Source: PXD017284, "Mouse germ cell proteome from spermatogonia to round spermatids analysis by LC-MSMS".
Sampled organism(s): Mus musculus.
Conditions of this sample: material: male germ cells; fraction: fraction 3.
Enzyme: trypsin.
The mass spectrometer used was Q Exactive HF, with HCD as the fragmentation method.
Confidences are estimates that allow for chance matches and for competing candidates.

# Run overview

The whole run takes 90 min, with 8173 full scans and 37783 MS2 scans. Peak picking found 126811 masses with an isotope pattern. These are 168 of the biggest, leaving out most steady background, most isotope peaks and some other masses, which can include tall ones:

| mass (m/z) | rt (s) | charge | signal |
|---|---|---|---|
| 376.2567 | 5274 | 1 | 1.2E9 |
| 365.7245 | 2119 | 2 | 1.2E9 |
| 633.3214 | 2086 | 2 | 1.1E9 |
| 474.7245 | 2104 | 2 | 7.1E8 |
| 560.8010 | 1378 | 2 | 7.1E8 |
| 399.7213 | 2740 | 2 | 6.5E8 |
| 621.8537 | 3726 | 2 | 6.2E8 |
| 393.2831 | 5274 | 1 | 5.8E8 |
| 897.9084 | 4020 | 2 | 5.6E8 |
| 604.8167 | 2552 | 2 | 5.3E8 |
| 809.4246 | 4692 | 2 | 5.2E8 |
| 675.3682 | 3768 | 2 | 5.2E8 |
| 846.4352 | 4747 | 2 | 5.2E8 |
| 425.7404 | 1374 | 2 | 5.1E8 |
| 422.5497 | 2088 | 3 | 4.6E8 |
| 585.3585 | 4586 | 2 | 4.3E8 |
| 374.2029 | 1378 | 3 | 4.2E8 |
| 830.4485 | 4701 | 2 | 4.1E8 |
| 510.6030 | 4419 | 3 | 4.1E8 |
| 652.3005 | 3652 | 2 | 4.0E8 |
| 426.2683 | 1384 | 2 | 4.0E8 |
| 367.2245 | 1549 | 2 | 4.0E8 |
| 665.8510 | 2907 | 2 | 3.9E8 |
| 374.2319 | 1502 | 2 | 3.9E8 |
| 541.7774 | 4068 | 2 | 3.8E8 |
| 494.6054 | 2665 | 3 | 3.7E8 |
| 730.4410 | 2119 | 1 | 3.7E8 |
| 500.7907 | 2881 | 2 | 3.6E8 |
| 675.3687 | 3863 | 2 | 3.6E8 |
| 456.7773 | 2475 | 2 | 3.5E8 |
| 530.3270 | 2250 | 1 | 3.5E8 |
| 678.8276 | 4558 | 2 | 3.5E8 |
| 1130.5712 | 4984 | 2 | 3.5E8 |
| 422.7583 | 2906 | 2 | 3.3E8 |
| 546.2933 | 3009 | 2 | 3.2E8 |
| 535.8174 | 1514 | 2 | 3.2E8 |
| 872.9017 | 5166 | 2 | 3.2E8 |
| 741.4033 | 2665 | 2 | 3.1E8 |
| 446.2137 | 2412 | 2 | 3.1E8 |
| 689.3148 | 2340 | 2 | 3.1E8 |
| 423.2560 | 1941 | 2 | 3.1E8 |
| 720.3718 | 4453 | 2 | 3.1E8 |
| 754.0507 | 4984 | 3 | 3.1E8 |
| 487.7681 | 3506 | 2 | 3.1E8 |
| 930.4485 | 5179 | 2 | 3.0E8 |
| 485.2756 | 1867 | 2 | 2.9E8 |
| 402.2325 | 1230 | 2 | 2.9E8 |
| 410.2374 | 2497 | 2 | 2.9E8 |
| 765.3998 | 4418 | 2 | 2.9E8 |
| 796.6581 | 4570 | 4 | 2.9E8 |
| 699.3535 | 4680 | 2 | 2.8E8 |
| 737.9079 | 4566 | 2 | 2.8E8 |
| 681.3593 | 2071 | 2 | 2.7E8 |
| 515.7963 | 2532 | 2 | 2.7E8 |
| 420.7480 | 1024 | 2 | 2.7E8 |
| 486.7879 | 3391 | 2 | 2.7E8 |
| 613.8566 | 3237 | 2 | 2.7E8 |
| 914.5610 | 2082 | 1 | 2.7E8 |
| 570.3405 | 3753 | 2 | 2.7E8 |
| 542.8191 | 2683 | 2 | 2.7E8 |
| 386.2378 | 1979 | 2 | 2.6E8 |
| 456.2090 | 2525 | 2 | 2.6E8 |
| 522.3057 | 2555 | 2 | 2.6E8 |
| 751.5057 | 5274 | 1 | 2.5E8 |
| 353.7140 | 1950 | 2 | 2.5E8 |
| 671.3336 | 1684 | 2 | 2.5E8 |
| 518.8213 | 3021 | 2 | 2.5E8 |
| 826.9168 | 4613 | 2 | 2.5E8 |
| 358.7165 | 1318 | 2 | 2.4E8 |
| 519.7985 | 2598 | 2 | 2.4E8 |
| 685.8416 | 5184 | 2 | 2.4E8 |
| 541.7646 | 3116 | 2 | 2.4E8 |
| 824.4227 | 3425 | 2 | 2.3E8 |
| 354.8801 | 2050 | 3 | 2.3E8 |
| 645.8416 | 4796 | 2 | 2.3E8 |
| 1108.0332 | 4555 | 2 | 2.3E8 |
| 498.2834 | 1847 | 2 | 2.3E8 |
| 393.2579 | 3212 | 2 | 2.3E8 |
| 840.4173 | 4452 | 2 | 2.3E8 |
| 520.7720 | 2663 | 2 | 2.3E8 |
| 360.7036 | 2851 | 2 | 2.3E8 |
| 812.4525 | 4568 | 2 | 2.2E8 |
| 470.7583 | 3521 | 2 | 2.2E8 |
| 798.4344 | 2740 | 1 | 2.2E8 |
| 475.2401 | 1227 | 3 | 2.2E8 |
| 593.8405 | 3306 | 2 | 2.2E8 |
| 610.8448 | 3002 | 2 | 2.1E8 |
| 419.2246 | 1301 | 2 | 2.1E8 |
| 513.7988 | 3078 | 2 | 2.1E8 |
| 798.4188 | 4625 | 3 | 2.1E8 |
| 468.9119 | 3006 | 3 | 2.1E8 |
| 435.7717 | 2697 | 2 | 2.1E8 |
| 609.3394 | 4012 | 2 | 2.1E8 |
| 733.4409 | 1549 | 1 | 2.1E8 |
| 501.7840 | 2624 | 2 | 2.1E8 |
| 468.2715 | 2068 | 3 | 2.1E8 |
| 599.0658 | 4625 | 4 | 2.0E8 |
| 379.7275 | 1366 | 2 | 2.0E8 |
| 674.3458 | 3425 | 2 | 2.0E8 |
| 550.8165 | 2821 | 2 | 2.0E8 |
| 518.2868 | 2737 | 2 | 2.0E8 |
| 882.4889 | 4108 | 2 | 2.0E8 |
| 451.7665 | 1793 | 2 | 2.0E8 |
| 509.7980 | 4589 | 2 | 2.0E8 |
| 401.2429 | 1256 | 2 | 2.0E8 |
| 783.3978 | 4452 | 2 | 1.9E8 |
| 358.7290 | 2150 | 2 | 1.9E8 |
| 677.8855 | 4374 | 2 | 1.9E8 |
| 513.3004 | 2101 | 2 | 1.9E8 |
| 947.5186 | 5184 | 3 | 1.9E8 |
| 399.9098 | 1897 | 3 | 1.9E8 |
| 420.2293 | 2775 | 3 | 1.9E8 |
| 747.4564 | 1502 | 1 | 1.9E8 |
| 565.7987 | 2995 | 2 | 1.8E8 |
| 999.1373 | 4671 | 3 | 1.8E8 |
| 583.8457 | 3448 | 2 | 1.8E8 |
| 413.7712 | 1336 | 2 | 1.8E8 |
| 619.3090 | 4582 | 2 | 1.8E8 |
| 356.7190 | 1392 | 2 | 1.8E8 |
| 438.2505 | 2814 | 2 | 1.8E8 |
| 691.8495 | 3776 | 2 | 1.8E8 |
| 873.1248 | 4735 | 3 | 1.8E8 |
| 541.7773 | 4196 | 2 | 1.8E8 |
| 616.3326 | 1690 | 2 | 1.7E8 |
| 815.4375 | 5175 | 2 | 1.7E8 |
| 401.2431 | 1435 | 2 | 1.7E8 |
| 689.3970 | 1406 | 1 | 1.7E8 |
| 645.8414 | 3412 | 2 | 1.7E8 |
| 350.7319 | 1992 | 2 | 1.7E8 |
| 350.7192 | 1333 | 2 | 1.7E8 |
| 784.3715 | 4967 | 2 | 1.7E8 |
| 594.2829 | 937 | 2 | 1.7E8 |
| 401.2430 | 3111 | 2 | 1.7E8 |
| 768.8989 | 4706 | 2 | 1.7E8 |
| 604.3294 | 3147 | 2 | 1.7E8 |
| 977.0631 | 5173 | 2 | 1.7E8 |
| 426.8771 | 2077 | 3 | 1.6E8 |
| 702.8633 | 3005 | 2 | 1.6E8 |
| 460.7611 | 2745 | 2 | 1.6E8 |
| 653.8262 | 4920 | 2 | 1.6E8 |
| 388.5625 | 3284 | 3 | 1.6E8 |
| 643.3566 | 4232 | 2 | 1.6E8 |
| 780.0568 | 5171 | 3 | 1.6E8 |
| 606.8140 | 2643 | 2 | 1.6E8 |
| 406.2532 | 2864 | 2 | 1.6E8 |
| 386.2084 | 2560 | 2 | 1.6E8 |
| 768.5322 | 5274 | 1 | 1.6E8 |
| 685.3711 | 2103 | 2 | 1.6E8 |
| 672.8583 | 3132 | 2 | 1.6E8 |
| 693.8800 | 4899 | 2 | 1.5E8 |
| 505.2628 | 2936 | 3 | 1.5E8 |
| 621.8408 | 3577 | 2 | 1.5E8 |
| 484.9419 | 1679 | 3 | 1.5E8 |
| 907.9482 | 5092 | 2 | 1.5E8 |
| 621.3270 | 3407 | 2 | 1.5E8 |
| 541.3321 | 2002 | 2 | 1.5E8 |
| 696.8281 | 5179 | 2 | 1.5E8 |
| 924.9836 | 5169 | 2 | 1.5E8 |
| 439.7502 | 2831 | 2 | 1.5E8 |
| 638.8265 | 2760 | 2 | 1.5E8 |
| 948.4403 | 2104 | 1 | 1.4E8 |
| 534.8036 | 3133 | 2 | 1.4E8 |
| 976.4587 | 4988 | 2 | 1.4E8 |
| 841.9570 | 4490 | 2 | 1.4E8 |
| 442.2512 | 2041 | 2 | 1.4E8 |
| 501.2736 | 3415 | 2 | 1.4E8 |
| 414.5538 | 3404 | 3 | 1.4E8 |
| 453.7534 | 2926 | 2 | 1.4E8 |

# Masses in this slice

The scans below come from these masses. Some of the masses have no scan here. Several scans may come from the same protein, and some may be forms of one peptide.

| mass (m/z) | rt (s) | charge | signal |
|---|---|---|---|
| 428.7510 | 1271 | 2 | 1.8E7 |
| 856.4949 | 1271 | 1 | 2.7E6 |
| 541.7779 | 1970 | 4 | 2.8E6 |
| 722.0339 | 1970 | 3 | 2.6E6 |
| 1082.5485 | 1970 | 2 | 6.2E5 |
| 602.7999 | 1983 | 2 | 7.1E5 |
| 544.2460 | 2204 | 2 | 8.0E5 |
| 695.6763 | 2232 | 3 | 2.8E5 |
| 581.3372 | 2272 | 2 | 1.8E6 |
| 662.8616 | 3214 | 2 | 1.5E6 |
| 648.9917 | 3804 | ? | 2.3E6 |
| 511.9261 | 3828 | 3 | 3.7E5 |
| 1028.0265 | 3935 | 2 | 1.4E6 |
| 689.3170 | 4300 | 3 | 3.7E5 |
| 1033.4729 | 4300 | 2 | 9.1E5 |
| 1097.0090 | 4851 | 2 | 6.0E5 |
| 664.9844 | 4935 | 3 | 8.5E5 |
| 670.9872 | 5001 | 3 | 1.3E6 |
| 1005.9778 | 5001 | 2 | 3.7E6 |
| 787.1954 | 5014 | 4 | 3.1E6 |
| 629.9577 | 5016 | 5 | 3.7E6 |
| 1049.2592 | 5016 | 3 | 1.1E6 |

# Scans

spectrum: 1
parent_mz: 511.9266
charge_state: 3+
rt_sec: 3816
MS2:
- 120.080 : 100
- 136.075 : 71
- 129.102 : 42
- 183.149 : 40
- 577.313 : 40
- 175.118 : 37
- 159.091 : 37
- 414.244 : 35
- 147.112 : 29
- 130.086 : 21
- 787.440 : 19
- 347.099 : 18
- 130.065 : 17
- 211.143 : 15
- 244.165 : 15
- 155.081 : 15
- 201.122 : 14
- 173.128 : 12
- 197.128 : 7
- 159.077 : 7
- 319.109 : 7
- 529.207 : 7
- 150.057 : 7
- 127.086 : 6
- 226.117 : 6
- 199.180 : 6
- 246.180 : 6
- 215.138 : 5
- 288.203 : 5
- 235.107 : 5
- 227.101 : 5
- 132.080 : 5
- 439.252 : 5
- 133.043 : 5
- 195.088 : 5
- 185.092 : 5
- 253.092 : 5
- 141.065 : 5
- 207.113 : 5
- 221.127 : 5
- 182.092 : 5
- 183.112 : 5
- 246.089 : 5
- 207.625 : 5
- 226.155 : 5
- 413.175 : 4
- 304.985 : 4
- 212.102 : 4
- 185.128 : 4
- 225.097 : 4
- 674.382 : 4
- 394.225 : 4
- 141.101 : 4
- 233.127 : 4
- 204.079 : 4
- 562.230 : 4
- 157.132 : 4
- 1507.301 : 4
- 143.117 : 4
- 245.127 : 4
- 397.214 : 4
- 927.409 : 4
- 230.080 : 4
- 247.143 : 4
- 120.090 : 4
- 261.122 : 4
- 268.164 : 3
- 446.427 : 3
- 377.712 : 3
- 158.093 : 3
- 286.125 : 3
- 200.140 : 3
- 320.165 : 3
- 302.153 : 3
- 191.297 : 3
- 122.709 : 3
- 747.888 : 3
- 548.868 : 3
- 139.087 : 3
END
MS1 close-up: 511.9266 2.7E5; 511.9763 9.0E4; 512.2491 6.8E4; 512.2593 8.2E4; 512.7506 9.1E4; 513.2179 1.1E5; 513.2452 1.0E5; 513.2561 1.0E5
Call: C[Carbamidomethyl]ADLSLSPIYPAAR (90%)
Source protein: DNA ligase 1 (Lig1, P37913)
Peaks accounted for: a1 133.043 | Imm-Y 136.075 | y1-NH3 158.093 | y1 175.118 | a2 204.079 | y4^2+ 207.625 | a3 319.109 | b3 347.099 | y7^2+ 394.225 | y4-NH3 397.214 | y4 414.244 | b5-H2O 529.207 | y7 787.440

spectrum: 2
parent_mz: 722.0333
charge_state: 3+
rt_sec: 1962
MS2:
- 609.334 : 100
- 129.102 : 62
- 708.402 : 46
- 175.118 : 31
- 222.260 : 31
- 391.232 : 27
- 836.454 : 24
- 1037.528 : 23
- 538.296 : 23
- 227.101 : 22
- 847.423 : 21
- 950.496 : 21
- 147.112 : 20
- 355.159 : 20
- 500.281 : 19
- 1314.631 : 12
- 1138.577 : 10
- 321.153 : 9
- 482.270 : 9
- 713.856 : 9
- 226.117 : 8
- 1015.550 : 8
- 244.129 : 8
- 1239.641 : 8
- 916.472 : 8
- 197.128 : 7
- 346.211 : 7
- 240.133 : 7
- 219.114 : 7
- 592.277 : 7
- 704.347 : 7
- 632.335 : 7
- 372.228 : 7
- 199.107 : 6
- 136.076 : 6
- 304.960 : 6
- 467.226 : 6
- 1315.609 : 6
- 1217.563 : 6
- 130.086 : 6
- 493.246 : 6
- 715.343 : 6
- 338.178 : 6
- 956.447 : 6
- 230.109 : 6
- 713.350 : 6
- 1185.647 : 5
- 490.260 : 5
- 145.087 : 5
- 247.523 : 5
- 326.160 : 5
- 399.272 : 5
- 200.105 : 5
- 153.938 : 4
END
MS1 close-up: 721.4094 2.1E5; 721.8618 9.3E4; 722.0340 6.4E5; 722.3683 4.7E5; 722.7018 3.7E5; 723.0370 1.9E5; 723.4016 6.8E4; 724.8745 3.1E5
Call: KDKQPEQATTSNQVASLYR (99%)
Source protein: DNA ligase 1 (Lig1, P37913)
Peaks accounted for: Imm-Y 136.076 | y1 175.118 | b2-H2O 226.117 | b2-NH3 227.101 | b2 244.129 | y2-NH3 321.153 | y2 338.178 | int. QPE 355.159 | b3 372.228 | b4-H2O 482.270 | b4 500.281 | y4 538.296 | y5 609.334 | y6 708.402 | y7 836.454 | y8 950.496 | y9 1037.528 | y10 1138.577 | y11 1239.641

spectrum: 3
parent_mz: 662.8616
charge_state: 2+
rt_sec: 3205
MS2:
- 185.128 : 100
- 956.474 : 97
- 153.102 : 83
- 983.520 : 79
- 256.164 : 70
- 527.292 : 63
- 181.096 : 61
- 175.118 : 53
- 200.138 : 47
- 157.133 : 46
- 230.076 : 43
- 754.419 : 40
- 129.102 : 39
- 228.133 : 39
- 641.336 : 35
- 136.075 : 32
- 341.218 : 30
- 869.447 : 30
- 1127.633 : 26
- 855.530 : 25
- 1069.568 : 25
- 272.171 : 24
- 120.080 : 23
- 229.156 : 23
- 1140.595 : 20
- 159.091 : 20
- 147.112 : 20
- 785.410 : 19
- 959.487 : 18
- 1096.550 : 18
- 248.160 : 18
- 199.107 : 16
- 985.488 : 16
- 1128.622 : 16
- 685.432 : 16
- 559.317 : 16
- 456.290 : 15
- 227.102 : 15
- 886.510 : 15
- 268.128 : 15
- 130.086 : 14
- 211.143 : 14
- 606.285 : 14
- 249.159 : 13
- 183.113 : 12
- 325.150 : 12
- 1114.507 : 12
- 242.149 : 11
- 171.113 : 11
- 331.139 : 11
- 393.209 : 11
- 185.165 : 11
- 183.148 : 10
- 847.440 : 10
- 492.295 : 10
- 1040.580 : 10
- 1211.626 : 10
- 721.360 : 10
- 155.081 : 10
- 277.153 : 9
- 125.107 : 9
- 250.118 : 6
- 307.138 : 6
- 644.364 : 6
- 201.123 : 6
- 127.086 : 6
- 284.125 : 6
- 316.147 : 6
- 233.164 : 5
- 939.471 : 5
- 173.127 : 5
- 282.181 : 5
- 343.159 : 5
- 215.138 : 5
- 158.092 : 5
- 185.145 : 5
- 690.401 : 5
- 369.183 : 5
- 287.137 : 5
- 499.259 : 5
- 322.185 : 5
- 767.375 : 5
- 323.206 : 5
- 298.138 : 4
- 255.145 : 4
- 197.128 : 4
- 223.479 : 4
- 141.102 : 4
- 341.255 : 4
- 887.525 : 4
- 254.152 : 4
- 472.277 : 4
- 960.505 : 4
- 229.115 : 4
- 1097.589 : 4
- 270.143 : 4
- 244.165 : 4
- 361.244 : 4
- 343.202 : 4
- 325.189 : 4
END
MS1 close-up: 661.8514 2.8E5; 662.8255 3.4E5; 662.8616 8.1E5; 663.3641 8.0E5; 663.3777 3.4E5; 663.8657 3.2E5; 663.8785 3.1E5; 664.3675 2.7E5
Call: LAALSDLNPSAPR (99%)
Source protein: Claspin (Clspn, Q80YR7)
Peaks accounted for: a2 157.133 | y1-NH3 158.092 | y1 175.118 | b2 185.128 | y2-NH3 255.145 | b3 256.164 | y2 272.171 | int. LSD-H2O 298.138 | int. LSD 316.147 | int. DLN 343.159 | y3 343.202 | y5 527.292 | y6 641.336 | y7 754.419 | y8 869.447 | y9 956.474 | y10 1069.568 | y11 1140.595 | y12 1211.626

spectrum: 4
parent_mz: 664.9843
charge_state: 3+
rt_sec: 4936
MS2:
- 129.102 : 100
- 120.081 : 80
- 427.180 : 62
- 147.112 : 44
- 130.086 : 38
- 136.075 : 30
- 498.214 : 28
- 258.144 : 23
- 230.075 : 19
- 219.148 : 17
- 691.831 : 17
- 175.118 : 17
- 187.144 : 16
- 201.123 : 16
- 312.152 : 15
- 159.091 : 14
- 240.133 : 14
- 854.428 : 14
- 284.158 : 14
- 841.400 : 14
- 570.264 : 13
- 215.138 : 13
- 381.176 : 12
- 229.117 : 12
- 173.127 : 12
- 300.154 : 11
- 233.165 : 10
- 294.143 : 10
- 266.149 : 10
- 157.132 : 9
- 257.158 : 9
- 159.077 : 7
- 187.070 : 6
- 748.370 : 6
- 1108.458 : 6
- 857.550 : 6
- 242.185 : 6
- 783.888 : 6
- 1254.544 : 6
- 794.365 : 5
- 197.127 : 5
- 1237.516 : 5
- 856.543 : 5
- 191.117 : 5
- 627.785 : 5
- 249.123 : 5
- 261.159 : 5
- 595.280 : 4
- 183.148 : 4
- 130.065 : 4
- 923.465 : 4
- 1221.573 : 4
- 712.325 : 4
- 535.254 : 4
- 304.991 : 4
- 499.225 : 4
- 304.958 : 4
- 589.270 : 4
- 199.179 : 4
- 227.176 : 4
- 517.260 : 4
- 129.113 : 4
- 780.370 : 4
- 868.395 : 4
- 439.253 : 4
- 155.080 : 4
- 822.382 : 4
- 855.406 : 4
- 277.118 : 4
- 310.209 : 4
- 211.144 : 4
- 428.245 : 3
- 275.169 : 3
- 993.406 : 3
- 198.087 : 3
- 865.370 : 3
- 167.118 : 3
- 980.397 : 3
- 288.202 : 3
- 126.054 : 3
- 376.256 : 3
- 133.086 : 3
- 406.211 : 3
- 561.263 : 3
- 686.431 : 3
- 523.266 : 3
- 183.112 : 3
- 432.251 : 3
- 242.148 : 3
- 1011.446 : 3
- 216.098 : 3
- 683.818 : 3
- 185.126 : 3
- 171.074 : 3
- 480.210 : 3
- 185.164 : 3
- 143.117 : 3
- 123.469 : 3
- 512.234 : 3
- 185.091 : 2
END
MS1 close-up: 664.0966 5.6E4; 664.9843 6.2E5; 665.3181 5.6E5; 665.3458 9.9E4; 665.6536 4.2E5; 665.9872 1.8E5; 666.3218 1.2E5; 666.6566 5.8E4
Call: [Gln->pyro-Glu]-QSIDALKDWFRDEMQK (99%)
Source protein: Eukaryotic translation initiation factor 5B (Eif5b, Q05D44)
Peaks accounted for: Imm-F 120.081 | y1-H2O 129.102 | Imm-R 129.113 | y1-NH3 130.086 | y1 147.112 | int. AL-CO 157.132 | int. DA-CO 159.077 | Imm-W 159.091 | a2 171.074 | int. SI-CO 173.127 | int. SI-H2O 183.112 | int. AL 185.126 | int. DA 187.070 | int. SI 201.123 | int. ID 229.117 | int. LK 242.185 | y2-H2O 257.158 | y2-NH3 258.144 | y2 275.169 | a3 284.158 | b3-H2O 294.143 | int. IDA 300.154 | b3 312.152 | y3 406.211 | b4 427.180 | int. DALK 428.245 | b5-H2O 480.210 | b5 498.214 | b9-NH3^2+ 512.234 | y4 535.254 | y8-H2O^2+ 561.263 | y8^2+ 570.264 | y9^2+ 627.785 | y10^2+ 691.831 | y11^2+ 748.370 | y12^2+ 783.888 | b13^2+ 794.365 | y13^2+ 841.400 | b8 854.428 | y9-NH3 1237.516 | y9 1254.544

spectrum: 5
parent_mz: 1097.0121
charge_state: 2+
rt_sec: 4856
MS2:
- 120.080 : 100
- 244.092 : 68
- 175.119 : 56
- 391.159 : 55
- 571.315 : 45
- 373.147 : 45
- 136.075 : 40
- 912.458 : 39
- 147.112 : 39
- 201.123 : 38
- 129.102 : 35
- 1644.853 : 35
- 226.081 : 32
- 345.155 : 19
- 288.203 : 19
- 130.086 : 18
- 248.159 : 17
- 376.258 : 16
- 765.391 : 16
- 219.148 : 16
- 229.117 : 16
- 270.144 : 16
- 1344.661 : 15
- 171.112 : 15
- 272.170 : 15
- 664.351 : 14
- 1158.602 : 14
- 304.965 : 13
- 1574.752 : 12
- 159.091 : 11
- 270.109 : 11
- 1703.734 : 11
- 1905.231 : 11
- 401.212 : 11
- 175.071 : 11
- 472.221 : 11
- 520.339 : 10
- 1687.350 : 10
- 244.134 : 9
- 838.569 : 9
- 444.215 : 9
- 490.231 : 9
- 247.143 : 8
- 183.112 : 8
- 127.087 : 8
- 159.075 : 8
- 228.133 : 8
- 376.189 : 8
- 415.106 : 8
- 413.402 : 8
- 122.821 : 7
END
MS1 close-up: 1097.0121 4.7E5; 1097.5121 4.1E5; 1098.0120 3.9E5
Call: ENFVETEGEFVFTTSLDTK (99%)
Source protein: DNA ligase 1 (Lig1, P37913)
Peaks accounted for: Imm-F 120.080 | y1-H2O 129.102 | y1-NH3 130.086 | y1 147.112 | int. SL-H2O 183.112 | int. SL 201.123 | int. FV-CO 219.148 | b2-H2O 226.081 | int. VE 229.117 | b2 244.092 | int. FV 247.143 | y2 248.159 | b3-H2O 373.147 | b3 391.159 | b4-H2O 472.221 | b4 490.231 | y6 664.351 | y7 765.391 | y8 912.458 | y10 1158.602 | y12 1344.661 | y14 1574.752

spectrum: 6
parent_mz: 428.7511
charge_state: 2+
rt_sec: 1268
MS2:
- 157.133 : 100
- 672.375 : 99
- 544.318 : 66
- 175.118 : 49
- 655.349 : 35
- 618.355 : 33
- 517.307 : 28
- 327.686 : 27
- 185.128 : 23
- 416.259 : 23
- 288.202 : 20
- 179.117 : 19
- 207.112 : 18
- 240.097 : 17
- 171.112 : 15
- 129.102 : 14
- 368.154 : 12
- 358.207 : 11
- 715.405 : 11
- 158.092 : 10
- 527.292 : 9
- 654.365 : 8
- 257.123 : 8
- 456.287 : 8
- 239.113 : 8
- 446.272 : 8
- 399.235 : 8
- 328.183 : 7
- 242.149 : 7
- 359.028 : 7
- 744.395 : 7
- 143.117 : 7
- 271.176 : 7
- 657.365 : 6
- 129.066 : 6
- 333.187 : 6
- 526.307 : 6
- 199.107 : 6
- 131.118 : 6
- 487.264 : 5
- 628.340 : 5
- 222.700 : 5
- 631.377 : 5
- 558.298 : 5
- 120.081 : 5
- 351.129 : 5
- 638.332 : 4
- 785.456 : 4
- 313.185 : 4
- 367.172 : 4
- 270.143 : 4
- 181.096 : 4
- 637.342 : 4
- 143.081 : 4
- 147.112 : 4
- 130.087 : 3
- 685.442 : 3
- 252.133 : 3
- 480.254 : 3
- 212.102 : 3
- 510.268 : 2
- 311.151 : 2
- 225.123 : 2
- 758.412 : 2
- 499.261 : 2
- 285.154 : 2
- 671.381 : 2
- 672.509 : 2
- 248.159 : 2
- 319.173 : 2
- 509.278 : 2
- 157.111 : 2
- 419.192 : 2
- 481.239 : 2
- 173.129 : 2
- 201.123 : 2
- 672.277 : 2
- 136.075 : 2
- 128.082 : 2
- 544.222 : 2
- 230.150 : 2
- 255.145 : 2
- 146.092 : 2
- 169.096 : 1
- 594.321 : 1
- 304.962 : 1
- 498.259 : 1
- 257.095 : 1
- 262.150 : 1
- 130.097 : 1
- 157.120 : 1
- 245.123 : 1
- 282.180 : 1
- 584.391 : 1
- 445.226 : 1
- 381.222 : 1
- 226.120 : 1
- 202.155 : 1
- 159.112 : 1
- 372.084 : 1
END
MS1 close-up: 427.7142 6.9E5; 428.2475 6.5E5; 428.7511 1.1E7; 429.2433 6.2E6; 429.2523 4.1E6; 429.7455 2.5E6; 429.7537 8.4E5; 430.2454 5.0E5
Call: ALQQQLR (99%)
Source protein: tRNA-dihydrouridine(47) synthase [NAD(P)(+)]-like (Dus3l, Q91XI1)
Peaks accounted for: a2 157.133 | y1-NH3 158.092 | y1 175.118 | b2 185.128 | int. LQ 242.149 | int. QQ 257.123 | y2-NH3 271.176 | y2 288.202 | b3 313.185 | y3-NH3 399.235 | y3 416.259 | y4-H2O 526.307 | y4-NH3 527.292 | y4 544.318 | y5-NH3 655.349 | y5 672.375 | y6 785.456

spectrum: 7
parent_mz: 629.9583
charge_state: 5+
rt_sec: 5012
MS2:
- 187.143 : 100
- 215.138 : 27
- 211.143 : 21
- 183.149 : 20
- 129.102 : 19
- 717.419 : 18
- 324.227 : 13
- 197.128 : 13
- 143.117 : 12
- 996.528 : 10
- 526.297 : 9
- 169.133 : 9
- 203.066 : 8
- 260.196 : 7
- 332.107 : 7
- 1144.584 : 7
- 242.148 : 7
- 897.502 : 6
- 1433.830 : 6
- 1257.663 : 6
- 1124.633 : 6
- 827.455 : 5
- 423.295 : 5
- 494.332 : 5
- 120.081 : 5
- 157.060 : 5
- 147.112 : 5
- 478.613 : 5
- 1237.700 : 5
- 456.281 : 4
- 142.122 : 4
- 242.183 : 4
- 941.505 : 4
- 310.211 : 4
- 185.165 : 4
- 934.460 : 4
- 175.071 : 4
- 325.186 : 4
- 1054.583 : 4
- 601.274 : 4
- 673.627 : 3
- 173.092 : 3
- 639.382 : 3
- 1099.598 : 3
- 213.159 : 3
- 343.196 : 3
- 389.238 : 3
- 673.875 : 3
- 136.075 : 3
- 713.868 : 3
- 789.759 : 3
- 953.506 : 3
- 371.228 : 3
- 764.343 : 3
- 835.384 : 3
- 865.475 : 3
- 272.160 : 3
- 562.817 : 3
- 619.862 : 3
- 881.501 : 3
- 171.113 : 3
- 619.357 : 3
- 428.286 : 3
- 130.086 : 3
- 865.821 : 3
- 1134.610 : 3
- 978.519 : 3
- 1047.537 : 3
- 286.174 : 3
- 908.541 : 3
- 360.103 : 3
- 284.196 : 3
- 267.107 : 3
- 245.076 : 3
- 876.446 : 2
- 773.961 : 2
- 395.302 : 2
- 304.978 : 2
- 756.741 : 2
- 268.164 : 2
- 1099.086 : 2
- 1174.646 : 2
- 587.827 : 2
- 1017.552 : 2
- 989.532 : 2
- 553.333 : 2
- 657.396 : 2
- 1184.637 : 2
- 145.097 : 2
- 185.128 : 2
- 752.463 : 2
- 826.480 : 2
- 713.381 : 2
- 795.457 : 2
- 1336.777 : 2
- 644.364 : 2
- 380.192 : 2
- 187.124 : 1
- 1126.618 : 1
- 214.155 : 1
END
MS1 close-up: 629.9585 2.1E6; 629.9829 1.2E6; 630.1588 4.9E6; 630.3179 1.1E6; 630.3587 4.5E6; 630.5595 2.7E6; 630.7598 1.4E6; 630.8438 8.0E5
Call: TLAGLPLLVAYKDDEIPVLKDELIHELK (99%)
Source protein: Eukaryotic translation initiation factor 5B (Eif5b, Q05D44)
Peaks accounted for: y1-H2O 129.102 | y1-NH3 130.086 | Imm-Y 136.075 | int. GL-CO 143.117 | y1 147.112 | int. GL 171.113 | int. LP-CO 183.149 | int. LA 185.128 | int. LV-CO 185.165 | a2 187.143 | b2-H2O 197.128 | int. LP 211.143 | int. LV 213.159 | b2 215.138 | int. LAG 242.148 | y2-H2O 242.183 | int. DE 245.076 | y2 260.196 | int. HE 267.107 | b3-H2O 268.164 | int. LVA 284.196 | b3 286.174 | int. IPV 310.211 | int. LPL 324.227 | b4-H2O 325.186 | b4 343.196 | int. DDE 360.103 | y3-H2O 371.228 | int. IHE 380.192 | y3 389.238 | int. PLLV 423.295 | a5 428.286 | b5 456.281 | y12^3+ 478.613 | int. PLLVA 494.332 | y4 526.297 | b6 553.333 | y9^2+ 562.817 | y10^2+ 619.357 | y10^2+ isotope 619.862 | y5 639.382 | int. PLLVAY 657.396 | y12^2+ 717.419 | y6 752.463 | y19^3+ 756.741 | y13^2+ 773.961 | y20^3+ 789.759 | y21^3+ 827.455 | y7 881.501 | y23^3+ 897.502 | y16^2+ 953.506 | y8-H2O 978.519 | y8 996.528 | y17^2+ 1017.552 | y18^2+ 1099.086 | y9 1124.633 | y19^2+ 1134.610 | y10 1237.700 | y11 1336.777 | y12 1433.830

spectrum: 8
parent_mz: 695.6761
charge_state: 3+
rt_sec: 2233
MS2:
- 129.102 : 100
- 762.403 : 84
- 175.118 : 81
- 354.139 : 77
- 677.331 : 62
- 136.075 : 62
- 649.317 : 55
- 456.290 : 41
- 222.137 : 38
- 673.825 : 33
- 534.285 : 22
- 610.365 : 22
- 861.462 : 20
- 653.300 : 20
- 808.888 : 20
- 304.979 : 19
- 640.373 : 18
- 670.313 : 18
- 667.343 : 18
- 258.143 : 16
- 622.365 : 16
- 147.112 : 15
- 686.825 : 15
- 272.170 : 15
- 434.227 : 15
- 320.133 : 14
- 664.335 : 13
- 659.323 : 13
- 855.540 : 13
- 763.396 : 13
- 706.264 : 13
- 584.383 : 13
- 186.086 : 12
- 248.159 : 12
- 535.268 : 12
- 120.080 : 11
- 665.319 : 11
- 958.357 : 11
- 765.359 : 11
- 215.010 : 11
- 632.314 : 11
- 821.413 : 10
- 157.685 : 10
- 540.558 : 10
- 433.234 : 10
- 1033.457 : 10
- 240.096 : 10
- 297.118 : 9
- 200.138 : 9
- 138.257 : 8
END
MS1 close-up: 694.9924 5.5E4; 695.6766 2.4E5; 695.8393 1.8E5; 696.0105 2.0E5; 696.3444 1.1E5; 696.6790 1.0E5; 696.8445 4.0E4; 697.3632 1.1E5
Call: KYTYNPNTNQVIDTNATK (90%)
Source protein: Retroelement silencing factor 1 (Resf1, Q5DTW7)
Peaks accounted for: y1-H2O 129.102 | Imm-Y 136.075 | y1 147.112 | y2 248.159 | y4 433.234 | y5 534.285 | y6 649.317 | b5-NH3 653.300 | b5 670.313 | y7 762.403 | y8 861.462

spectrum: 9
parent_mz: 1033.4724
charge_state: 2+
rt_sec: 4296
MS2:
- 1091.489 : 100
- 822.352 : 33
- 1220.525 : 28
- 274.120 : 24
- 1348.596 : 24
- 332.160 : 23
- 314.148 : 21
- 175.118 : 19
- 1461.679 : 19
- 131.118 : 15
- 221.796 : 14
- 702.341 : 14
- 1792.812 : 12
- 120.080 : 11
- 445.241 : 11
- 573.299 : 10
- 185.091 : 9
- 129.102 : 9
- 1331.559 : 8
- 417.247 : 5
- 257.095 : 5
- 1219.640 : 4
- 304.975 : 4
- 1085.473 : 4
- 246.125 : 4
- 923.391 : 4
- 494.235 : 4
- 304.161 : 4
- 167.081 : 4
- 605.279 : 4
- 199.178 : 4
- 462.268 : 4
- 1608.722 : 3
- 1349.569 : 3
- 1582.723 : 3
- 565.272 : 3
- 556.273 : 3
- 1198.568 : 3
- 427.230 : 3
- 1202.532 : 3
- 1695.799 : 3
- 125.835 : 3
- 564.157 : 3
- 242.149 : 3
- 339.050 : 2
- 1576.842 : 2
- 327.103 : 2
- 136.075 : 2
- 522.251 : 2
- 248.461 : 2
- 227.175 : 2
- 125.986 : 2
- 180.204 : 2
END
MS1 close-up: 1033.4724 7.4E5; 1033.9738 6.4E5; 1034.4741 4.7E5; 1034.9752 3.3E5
Call: LC[Carbamidomethyl]PSFLQEPATPC[Carbamidomethyl]AFGDR (99%)
Source protein: tRNA-dihydrouridine(47) synthase [NAD(P)(+)]-like (Dus3l, Q91XI1)
Peaks accounted for: Imm-F 120.080 | int. PS-H2O 167.081 | y1 175.118 | int. PS 185.091 | int. LQ 242.149 | a2 246.125 | b2 274.120 | int. PSF-H2O 314.148 | int. PSF 332.160 | int. PSFL 445.241 | y4 494.235 | y5 565.272 | int. PSFLQ 573.299 | b5 605.279 | int. PSFLQE 702.341 | y7 822.352 | y8 923.391 | y10 1091.489 | y11-H2O 1202.532 | y11 1220.525 | y12-NH3 1331.559 | y12 1348.596 | y13 1461.679 | y14 1608.722 | y15 1695.799 | y16 1792.812

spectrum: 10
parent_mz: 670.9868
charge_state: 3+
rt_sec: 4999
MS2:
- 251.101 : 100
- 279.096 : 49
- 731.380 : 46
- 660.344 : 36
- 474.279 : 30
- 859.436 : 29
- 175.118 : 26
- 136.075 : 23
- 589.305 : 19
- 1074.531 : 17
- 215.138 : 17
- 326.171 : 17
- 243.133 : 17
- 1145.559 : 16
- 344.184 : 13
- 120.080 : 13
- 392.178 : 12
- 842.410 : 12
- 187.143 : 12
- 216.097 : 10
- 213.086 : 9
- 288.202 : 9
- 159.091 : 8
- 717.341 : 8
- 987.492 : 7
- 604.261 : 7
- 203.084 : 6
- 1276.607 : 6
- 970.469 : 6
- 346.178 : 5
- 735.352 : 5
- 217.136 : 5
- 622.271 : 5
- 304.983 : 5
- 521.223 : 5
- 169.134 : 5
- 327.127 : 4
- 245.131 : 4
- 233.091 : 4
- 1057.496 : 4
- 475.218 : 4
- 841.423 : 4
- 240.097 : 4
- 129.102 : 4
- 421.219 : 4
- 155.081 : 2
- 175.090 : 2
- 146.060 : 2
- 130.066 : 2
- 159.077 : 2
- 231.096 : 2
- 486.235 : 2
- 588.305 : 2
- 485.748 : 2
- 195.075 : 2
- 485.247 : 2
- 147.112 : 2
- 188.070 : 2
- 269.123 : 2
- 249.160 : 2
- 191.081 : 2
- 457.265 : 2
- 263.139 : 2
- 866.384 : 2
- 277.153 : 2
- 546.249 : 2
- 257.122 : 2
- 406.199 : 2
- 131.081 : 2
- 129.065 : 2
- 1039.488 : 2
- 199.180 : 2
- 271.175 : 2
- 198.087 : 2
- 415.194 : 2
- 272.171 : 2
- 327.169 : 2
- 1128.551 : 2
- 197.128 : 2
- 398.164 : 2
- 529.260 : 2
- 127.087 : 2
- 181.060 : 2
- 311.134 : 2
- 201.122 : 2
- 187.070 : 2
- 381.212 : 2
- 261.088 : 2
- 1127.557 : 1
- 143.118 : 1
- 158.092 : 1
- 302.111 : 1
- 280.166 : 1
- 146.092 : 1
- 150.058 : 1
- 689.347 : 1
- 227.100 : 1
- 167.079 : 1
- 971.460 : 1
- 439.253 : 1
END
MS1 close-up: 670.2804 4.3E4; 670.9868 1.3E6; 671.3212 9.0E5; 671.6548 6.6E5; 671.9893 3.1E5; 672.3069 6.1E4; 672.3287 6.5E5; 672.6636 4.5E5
Call: DYLETLMASQQAADWIR (99%)
Source protein: tRNA-dihydrouridine(47) synthase [NAD(P)(+)]-like (Dus3l, Q91XI1)
Peaks accounted for: int. AS-CO 131.081 | Imm-Y 136.075 | y1-NH3 158.092 | int. AS 159.077 | Imm-W 159.091 | int. MA-CO 175.090 | y1 175.118 | int. AD 187.070 | int. TL-CO 187.143 | int. TL-H2O 197.128 | int. SQ-H2O 198.087 | int. MA 203.084 | int. ET-H2O 213.086 | int. TL 215.138 | int. SQ 216.097 | int. LM-CO 217.136 | int. ET 231.096 | int. LE 243.133 | int. LM 245.131 | int. YL-CO 249.160 | a2 251.101 | int. QQ 257.122 | b2-H2O 261.088 | y2-NH3 271.175 | int. YL 277.153 | b2 279.096 | y2 288.202 | int. DW 302.111 | int. TLM 346.178 | b3 392.178 | int. DWI 415.194 | y7-H2O^2+ 421.219 | int. LETL 457.265 | y3 474.279 | int. ETLM 475.218 | y8-H2O^2+ 485.247 | y8-H2O^2+ isotope 485.748 | int. ADWI 486.235 | b4 521.223 | y9-NH3^2+ 529.260 | y4 589.305 | b5-H2O 604.261 | b5 622.271 | y5 660.344 | b6-H2O 717.341 | y6 731.380 | b6 735.352 | y7-H2O 841.423 | y7-NH3 842.410 | y7 859.436 | b7 866.384 | y8-NH3 970.469 | y8 987.492 | y9-NH3 1057.496 | y9 1074.531 | y10-H2O 1127.557 | y10-NH3 1128.551 | y10 1145.559 | y11 1276.607

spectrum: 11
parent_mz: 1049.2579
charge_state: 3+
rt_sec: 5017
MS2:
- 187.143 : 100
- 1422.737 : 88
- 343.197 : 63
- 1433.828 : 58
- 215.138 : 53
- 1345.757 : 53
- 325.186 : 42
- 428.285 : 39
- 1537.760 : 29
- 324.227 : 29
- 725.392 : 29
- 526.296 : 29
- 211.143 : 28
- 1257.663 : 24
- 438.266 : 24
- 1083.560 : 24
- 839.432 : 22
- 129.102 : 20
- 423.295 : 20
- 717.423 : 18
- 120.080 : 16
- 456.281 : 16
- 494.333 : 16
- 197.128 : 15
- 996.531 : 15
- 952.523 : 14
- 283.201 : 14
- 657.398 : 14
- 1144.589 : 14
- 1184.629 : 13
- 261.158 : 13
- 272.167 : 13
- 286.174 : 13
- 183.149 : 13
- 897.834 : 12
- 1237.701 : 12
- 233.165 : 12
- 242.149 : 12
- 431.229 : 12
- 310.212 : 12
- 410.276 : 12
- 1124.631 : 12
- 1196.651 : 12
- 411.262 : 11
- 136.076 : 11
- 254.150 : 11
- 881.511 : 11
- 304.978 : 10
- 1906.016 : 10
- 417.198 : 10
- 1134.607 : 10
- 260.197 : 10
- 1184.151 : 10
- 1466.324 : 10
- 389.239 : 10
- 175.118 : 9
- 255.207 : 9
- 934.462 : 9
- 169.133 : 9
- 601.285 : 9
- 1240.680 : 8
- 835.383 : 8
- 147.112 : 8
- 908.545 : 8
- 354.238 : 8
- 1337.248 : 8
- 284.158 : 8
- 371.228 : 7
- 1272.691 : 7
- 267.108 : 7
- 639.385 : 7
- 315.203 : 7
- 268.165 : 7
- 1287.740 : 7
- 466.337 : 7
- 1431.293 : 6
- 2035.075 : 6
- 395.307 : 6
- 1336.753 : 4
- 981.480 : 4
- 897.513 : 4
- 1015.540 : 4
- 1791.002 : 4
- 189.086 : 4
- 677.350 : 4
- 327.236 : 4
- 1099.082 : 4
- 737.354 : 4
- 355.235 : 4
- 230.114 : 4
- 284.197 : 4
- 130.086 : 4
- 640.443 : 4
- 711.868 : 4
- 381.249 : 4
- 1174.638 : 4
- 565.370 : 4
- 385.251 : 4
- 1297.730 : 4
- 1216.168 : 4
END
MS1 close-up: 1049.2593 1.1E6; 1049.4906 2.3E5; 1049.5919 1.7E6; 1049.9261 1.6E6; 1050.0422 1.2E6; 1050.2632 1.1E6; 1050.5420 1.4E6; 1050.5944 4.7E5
The same neutral mass as scan 7, at another charge and at about the same time. The peaks in common include scan 7's y7, y8, y9, y10, y12, y12^2+, y18^2+ and y19^2+.
Call: TLAGLPLLVAYKDDEIPVLKDELIHELK (99%)
Source protein: Eukaryotic translation initiation factor 5B (Eif5b, Q05D44)
Peaks accounted for: y1-H2O 129.102 | y1-NH3 130.086 | Imm-Y 136.076 | y1 147.112 | int. LP-CO 183.149 | a2 187.143 | b2-H2O 197.128 | int. LP 211.143 | b2 215.138 | int. LAG 242.149 | y2 260.197 | int. HE 267.108 | b3-H2O 268.165 | int. LVA 284.197 | b3 286.174 | int. IPV 310.212 | a4 315.203 | int. LPL 324.227 | b4-H2O 325.186 | b4 343.197 | int. LAGL 355.235 | y3-H2O 371.228 | int. GLPL 381.249 | y3 389.239 | int. PLLV 423.295 | a5 428.285 | b5-H2O 438.266 | b5 456.281 | int. PLLVA 494.333 | y4 526.296 | y5 639.385 | int. PLLVAY 657.398 | y12^2+ 717.423 | y7 881.511 | y8 996.531 | y18^2+ 1099.082 | y9 1124.631 | y19^2+ 1134.607 | y20^2+ 1184.151 | y10 1237.701 | y21^2+ 1240.680 | y23-H2O^2+ 1336.753 | y23-NH3^2+ 1337.248 | y23^2+ 1345.757 | y12 1433.828 | y26^2+ 1466.324 | y15 1791.002 | y16 1906.016

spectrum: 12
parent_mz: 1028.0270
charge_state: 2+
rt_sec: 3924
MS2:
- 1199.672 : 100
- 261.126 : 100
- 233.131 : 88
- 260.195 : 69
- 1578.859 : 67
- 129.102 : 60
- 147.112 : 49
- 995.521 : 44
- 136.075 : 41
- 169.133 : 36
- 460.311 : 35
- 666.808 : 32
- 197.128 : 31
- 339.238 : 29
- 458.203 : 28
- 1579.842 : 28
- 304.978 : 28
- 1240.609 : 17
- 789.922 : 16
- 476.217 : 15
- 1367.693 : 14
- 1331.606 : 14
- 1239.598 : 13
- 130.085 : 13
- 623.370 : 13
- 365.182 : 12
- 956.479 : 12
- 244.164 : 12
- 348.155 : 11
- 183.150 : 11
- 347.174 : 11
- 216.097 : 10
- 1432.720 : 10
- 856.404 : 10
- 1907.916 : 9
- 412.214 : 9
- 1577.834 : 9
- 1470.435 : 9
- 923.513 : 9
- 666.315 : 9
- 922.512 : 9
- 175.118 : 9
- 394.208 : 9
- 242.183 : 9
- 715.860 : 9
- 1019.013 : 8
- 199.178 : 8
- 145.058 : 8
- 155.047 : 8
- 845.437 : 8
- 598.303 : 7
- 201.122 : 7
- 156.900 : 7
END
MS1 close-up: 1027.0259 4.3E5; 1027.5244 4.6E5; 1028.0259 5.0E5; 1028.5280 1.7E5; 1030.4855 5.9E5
Call: no peptide assigned

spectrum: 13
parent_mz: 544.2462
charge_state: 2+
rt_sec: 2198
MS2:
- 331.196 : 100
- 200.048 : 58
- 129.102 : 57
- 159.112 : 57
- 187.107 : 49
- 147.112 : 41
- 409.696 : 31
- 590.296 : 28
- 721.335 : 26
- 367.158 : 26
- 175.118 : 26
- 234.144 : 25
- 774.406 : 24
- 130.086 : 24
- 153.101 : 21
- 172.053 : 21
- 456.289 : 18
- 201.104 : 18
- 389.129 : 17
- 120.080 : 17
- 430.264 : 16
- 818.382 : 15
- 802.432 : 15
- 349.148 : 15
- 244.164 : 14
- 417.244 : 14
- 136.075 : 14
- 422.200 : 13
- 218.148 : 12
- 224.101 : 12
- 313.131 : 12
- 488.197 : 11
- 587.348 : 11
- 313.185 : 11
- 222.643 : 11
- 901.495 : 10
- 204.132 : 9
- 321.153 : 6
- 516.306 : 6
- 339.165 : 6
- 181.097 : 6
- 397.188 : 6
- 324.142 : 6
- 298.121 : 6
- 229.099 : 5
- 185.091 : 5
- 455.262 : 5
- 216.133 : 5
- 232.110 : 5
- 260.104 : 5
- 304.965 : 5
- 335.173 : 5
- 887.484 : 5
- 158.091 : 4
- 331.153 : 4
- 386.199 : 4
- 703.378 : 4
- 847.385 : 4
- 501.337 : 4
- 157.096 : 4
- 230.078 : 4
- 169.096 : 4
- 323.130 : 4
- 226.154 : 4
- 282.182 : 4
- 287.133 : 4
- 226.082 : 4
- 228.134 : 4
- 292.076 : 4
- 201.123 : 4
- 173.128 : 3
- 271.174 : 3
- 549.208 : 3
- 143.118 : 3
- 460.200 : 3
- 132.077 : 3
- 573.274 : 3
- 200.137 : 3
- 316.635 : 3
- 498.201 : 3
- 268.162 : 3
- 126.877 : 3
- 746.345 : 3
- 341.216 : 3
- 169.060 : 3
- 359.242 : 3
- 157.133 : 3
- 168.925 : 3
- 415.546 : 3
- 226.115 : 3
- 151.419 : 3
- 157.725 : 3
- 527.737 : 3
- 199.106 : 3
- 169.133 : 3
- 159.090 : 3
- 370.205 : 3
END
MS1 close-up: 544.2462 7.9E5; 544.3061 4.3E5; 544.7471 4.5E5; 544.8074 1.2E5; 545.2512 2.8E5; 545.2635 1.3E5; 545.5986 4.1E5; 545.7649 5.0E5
Call: [Gln->pyro-Glu]-QGTPMC[Carbamidomethyl]VPSK (99%)
Source protein: Eukaryotic translation initiation factor 5B (Eif5b, Q05D44)
Peaks accounted for: y1-H2O 129.102 | y1-NH3 130.086 | y1 147.112 | b2 169.060 | y2-H2O 216.133 | y2 234.144 | y3-H2O 313.185 | y3 331.196 | a4 339.165 | b4-H2O 349.148 | b4 367.158 | int. PMC[Carbamidomethyl] 389.129 | y7^2+ 409.696 | y4 430.264 | int. PMC[Carbamidomethyl]V 488.197 | b5 498.201 | y5-NH3 573.274 | y5 590.296 | y6 721.335 | y7 818.382

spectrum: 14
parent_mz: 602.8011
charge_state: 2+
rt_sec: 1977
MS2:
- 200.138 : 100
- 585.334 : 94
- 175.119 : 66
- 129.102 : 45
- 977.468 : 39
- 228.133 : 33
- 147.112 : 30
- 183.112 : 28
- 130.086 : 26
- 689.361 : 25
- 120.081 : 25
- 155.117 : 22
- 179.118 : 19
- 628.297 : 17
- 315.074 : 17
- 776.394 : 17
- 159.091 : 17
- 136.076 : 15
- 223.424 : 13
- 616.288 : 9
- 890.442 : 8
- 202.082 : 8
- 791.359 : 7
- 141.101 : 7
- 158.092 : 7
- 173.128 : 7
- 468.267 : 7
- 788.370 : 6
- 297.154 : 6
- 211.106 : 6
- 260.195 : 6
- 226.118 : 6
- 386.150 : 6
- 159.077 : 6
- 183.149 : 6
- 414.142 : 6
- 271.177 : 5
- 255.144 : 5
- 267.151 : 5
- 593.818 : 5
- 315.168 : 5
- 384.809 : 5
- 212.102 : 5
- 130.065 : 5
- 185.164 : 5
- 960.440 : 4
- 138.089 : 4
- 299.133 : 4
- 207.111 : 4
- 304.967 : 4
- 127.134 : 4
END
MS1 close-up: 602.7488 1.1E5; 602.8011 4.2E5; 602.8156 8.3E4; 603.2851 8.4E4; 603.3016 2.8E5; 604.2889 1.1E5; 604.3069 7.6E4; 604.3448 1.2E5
Call: NLSNSPNSMIK (99%)
Source protein: Activating transcription factor 7-interacting protein 2 (Atf7ip2, Q3UL97)
Peaks accounted for: y1-H2O 129.102 | y1-NH3 130.086 | y1 147.112 | a2 200.138 | b2-NH3 211.106 | b2 228.133 | y2 260.195 | b3-H2O 297.154 | int. NSP 299.133 | b3 315.168 | y6 689.361 | y7 776.394 | y8 890.442 | y9-NH3 960.440 | y9 977.468

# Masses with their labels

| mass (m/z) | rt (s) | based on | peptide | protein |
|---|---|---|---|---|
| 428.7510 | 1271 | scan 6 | ALQQQLR | Dus3l |
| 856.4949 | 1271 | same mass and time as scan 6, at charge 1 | ALQQQLR | Dus3l |
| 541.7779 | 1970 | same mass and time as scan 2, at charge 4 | KDKQPEQATTSNQVASLYR | Lig1 |
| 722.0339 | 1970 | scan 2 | KDKQPEQATTSNQVASLYR | Lig1 |
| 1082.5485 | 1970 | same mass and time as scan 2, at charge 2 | KDKQPEQATTSNQVASLYR | Lig1 |
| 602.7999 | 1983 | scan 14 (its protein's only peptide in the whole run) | NLSNSPNSMIK | Atf7ip2 (rests on one peptide) |
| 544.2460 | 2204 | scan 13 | [Gln->pyro-Glu]-QGTPMC[Carbamidomethyl]VPSK | Eif5b |
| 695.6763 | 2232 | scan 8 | KYTYNPNTNQVIDTNATK | Resf1 |
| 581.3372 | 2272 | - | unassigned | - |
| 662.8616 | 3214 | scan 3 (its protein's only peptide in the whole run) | LAALSDLNPSAPR | Clspn (rests on one peptide) |
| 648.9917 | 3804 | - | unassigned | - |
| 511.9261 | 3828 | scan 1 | C[Carbamidomethyl]ADLSLSPIYPAAR | Lig1 |
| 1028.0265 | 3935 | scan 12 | unassigned | - |
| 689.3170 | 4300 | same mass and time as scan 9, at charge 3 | LC[Carbamidomethyl]PSFLQEPATPC[Carbamidomethyl]AFGDR | Dus3l |
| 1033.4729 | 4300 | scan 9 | LC[Carbamidomethyl]PSFLQEPATPC[Carbamidomethyl]AFGDR | Dus3l |
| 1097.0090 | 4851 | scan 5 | ENFVETEGEFVFTTSLDTK | Lig1 |
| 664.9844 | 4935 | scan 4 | [Gln->pyro-Glu]-QSIDALKDWFRDEMQK | Eif5b |
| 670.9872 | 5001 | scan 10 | DYLETLMASQQAADWIR | Dus3l |
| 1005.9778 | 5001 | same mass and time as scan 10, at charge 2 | DYLETLMASQQAADWIR | Dus3l |
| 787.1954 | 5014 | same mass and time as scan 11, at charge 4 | TLAGLPLLVAYKDDEIPVLKDELIHELK | Eif5b |
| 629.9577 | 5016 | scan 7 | TLAGLPLLVAYKDDEIPVLKDELIHELK | Eif5b |
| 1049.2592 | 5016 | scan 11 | TLAGLPLLVAYKDDEIPVLKDELIHELK | Eif5b |

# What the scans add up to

- Scans 1, 2 and 5: 3 peptides of DNA ligase 1 (Lig1, P37913). These scans cover residues 682-700, 844-857 and 878-896 of its 916 residues.
- Scans 4, 7, 11 and 13: 3 peptides of Eukaryotic translation initiation factor 5B (Eif5b, Q05D44). These scans cover residues 937-964, 1117-1126 and 1185-1200 of its 1216 residues.
- Scans 6, 9 and 10: 3 peptides of tRNA-dihydrouridine(47) synthase [NAD(P)(+)]-like (Dus3l, Q91XI1). These scans cover residues 112-129, 202-208 and 596-612 of its 637 residues.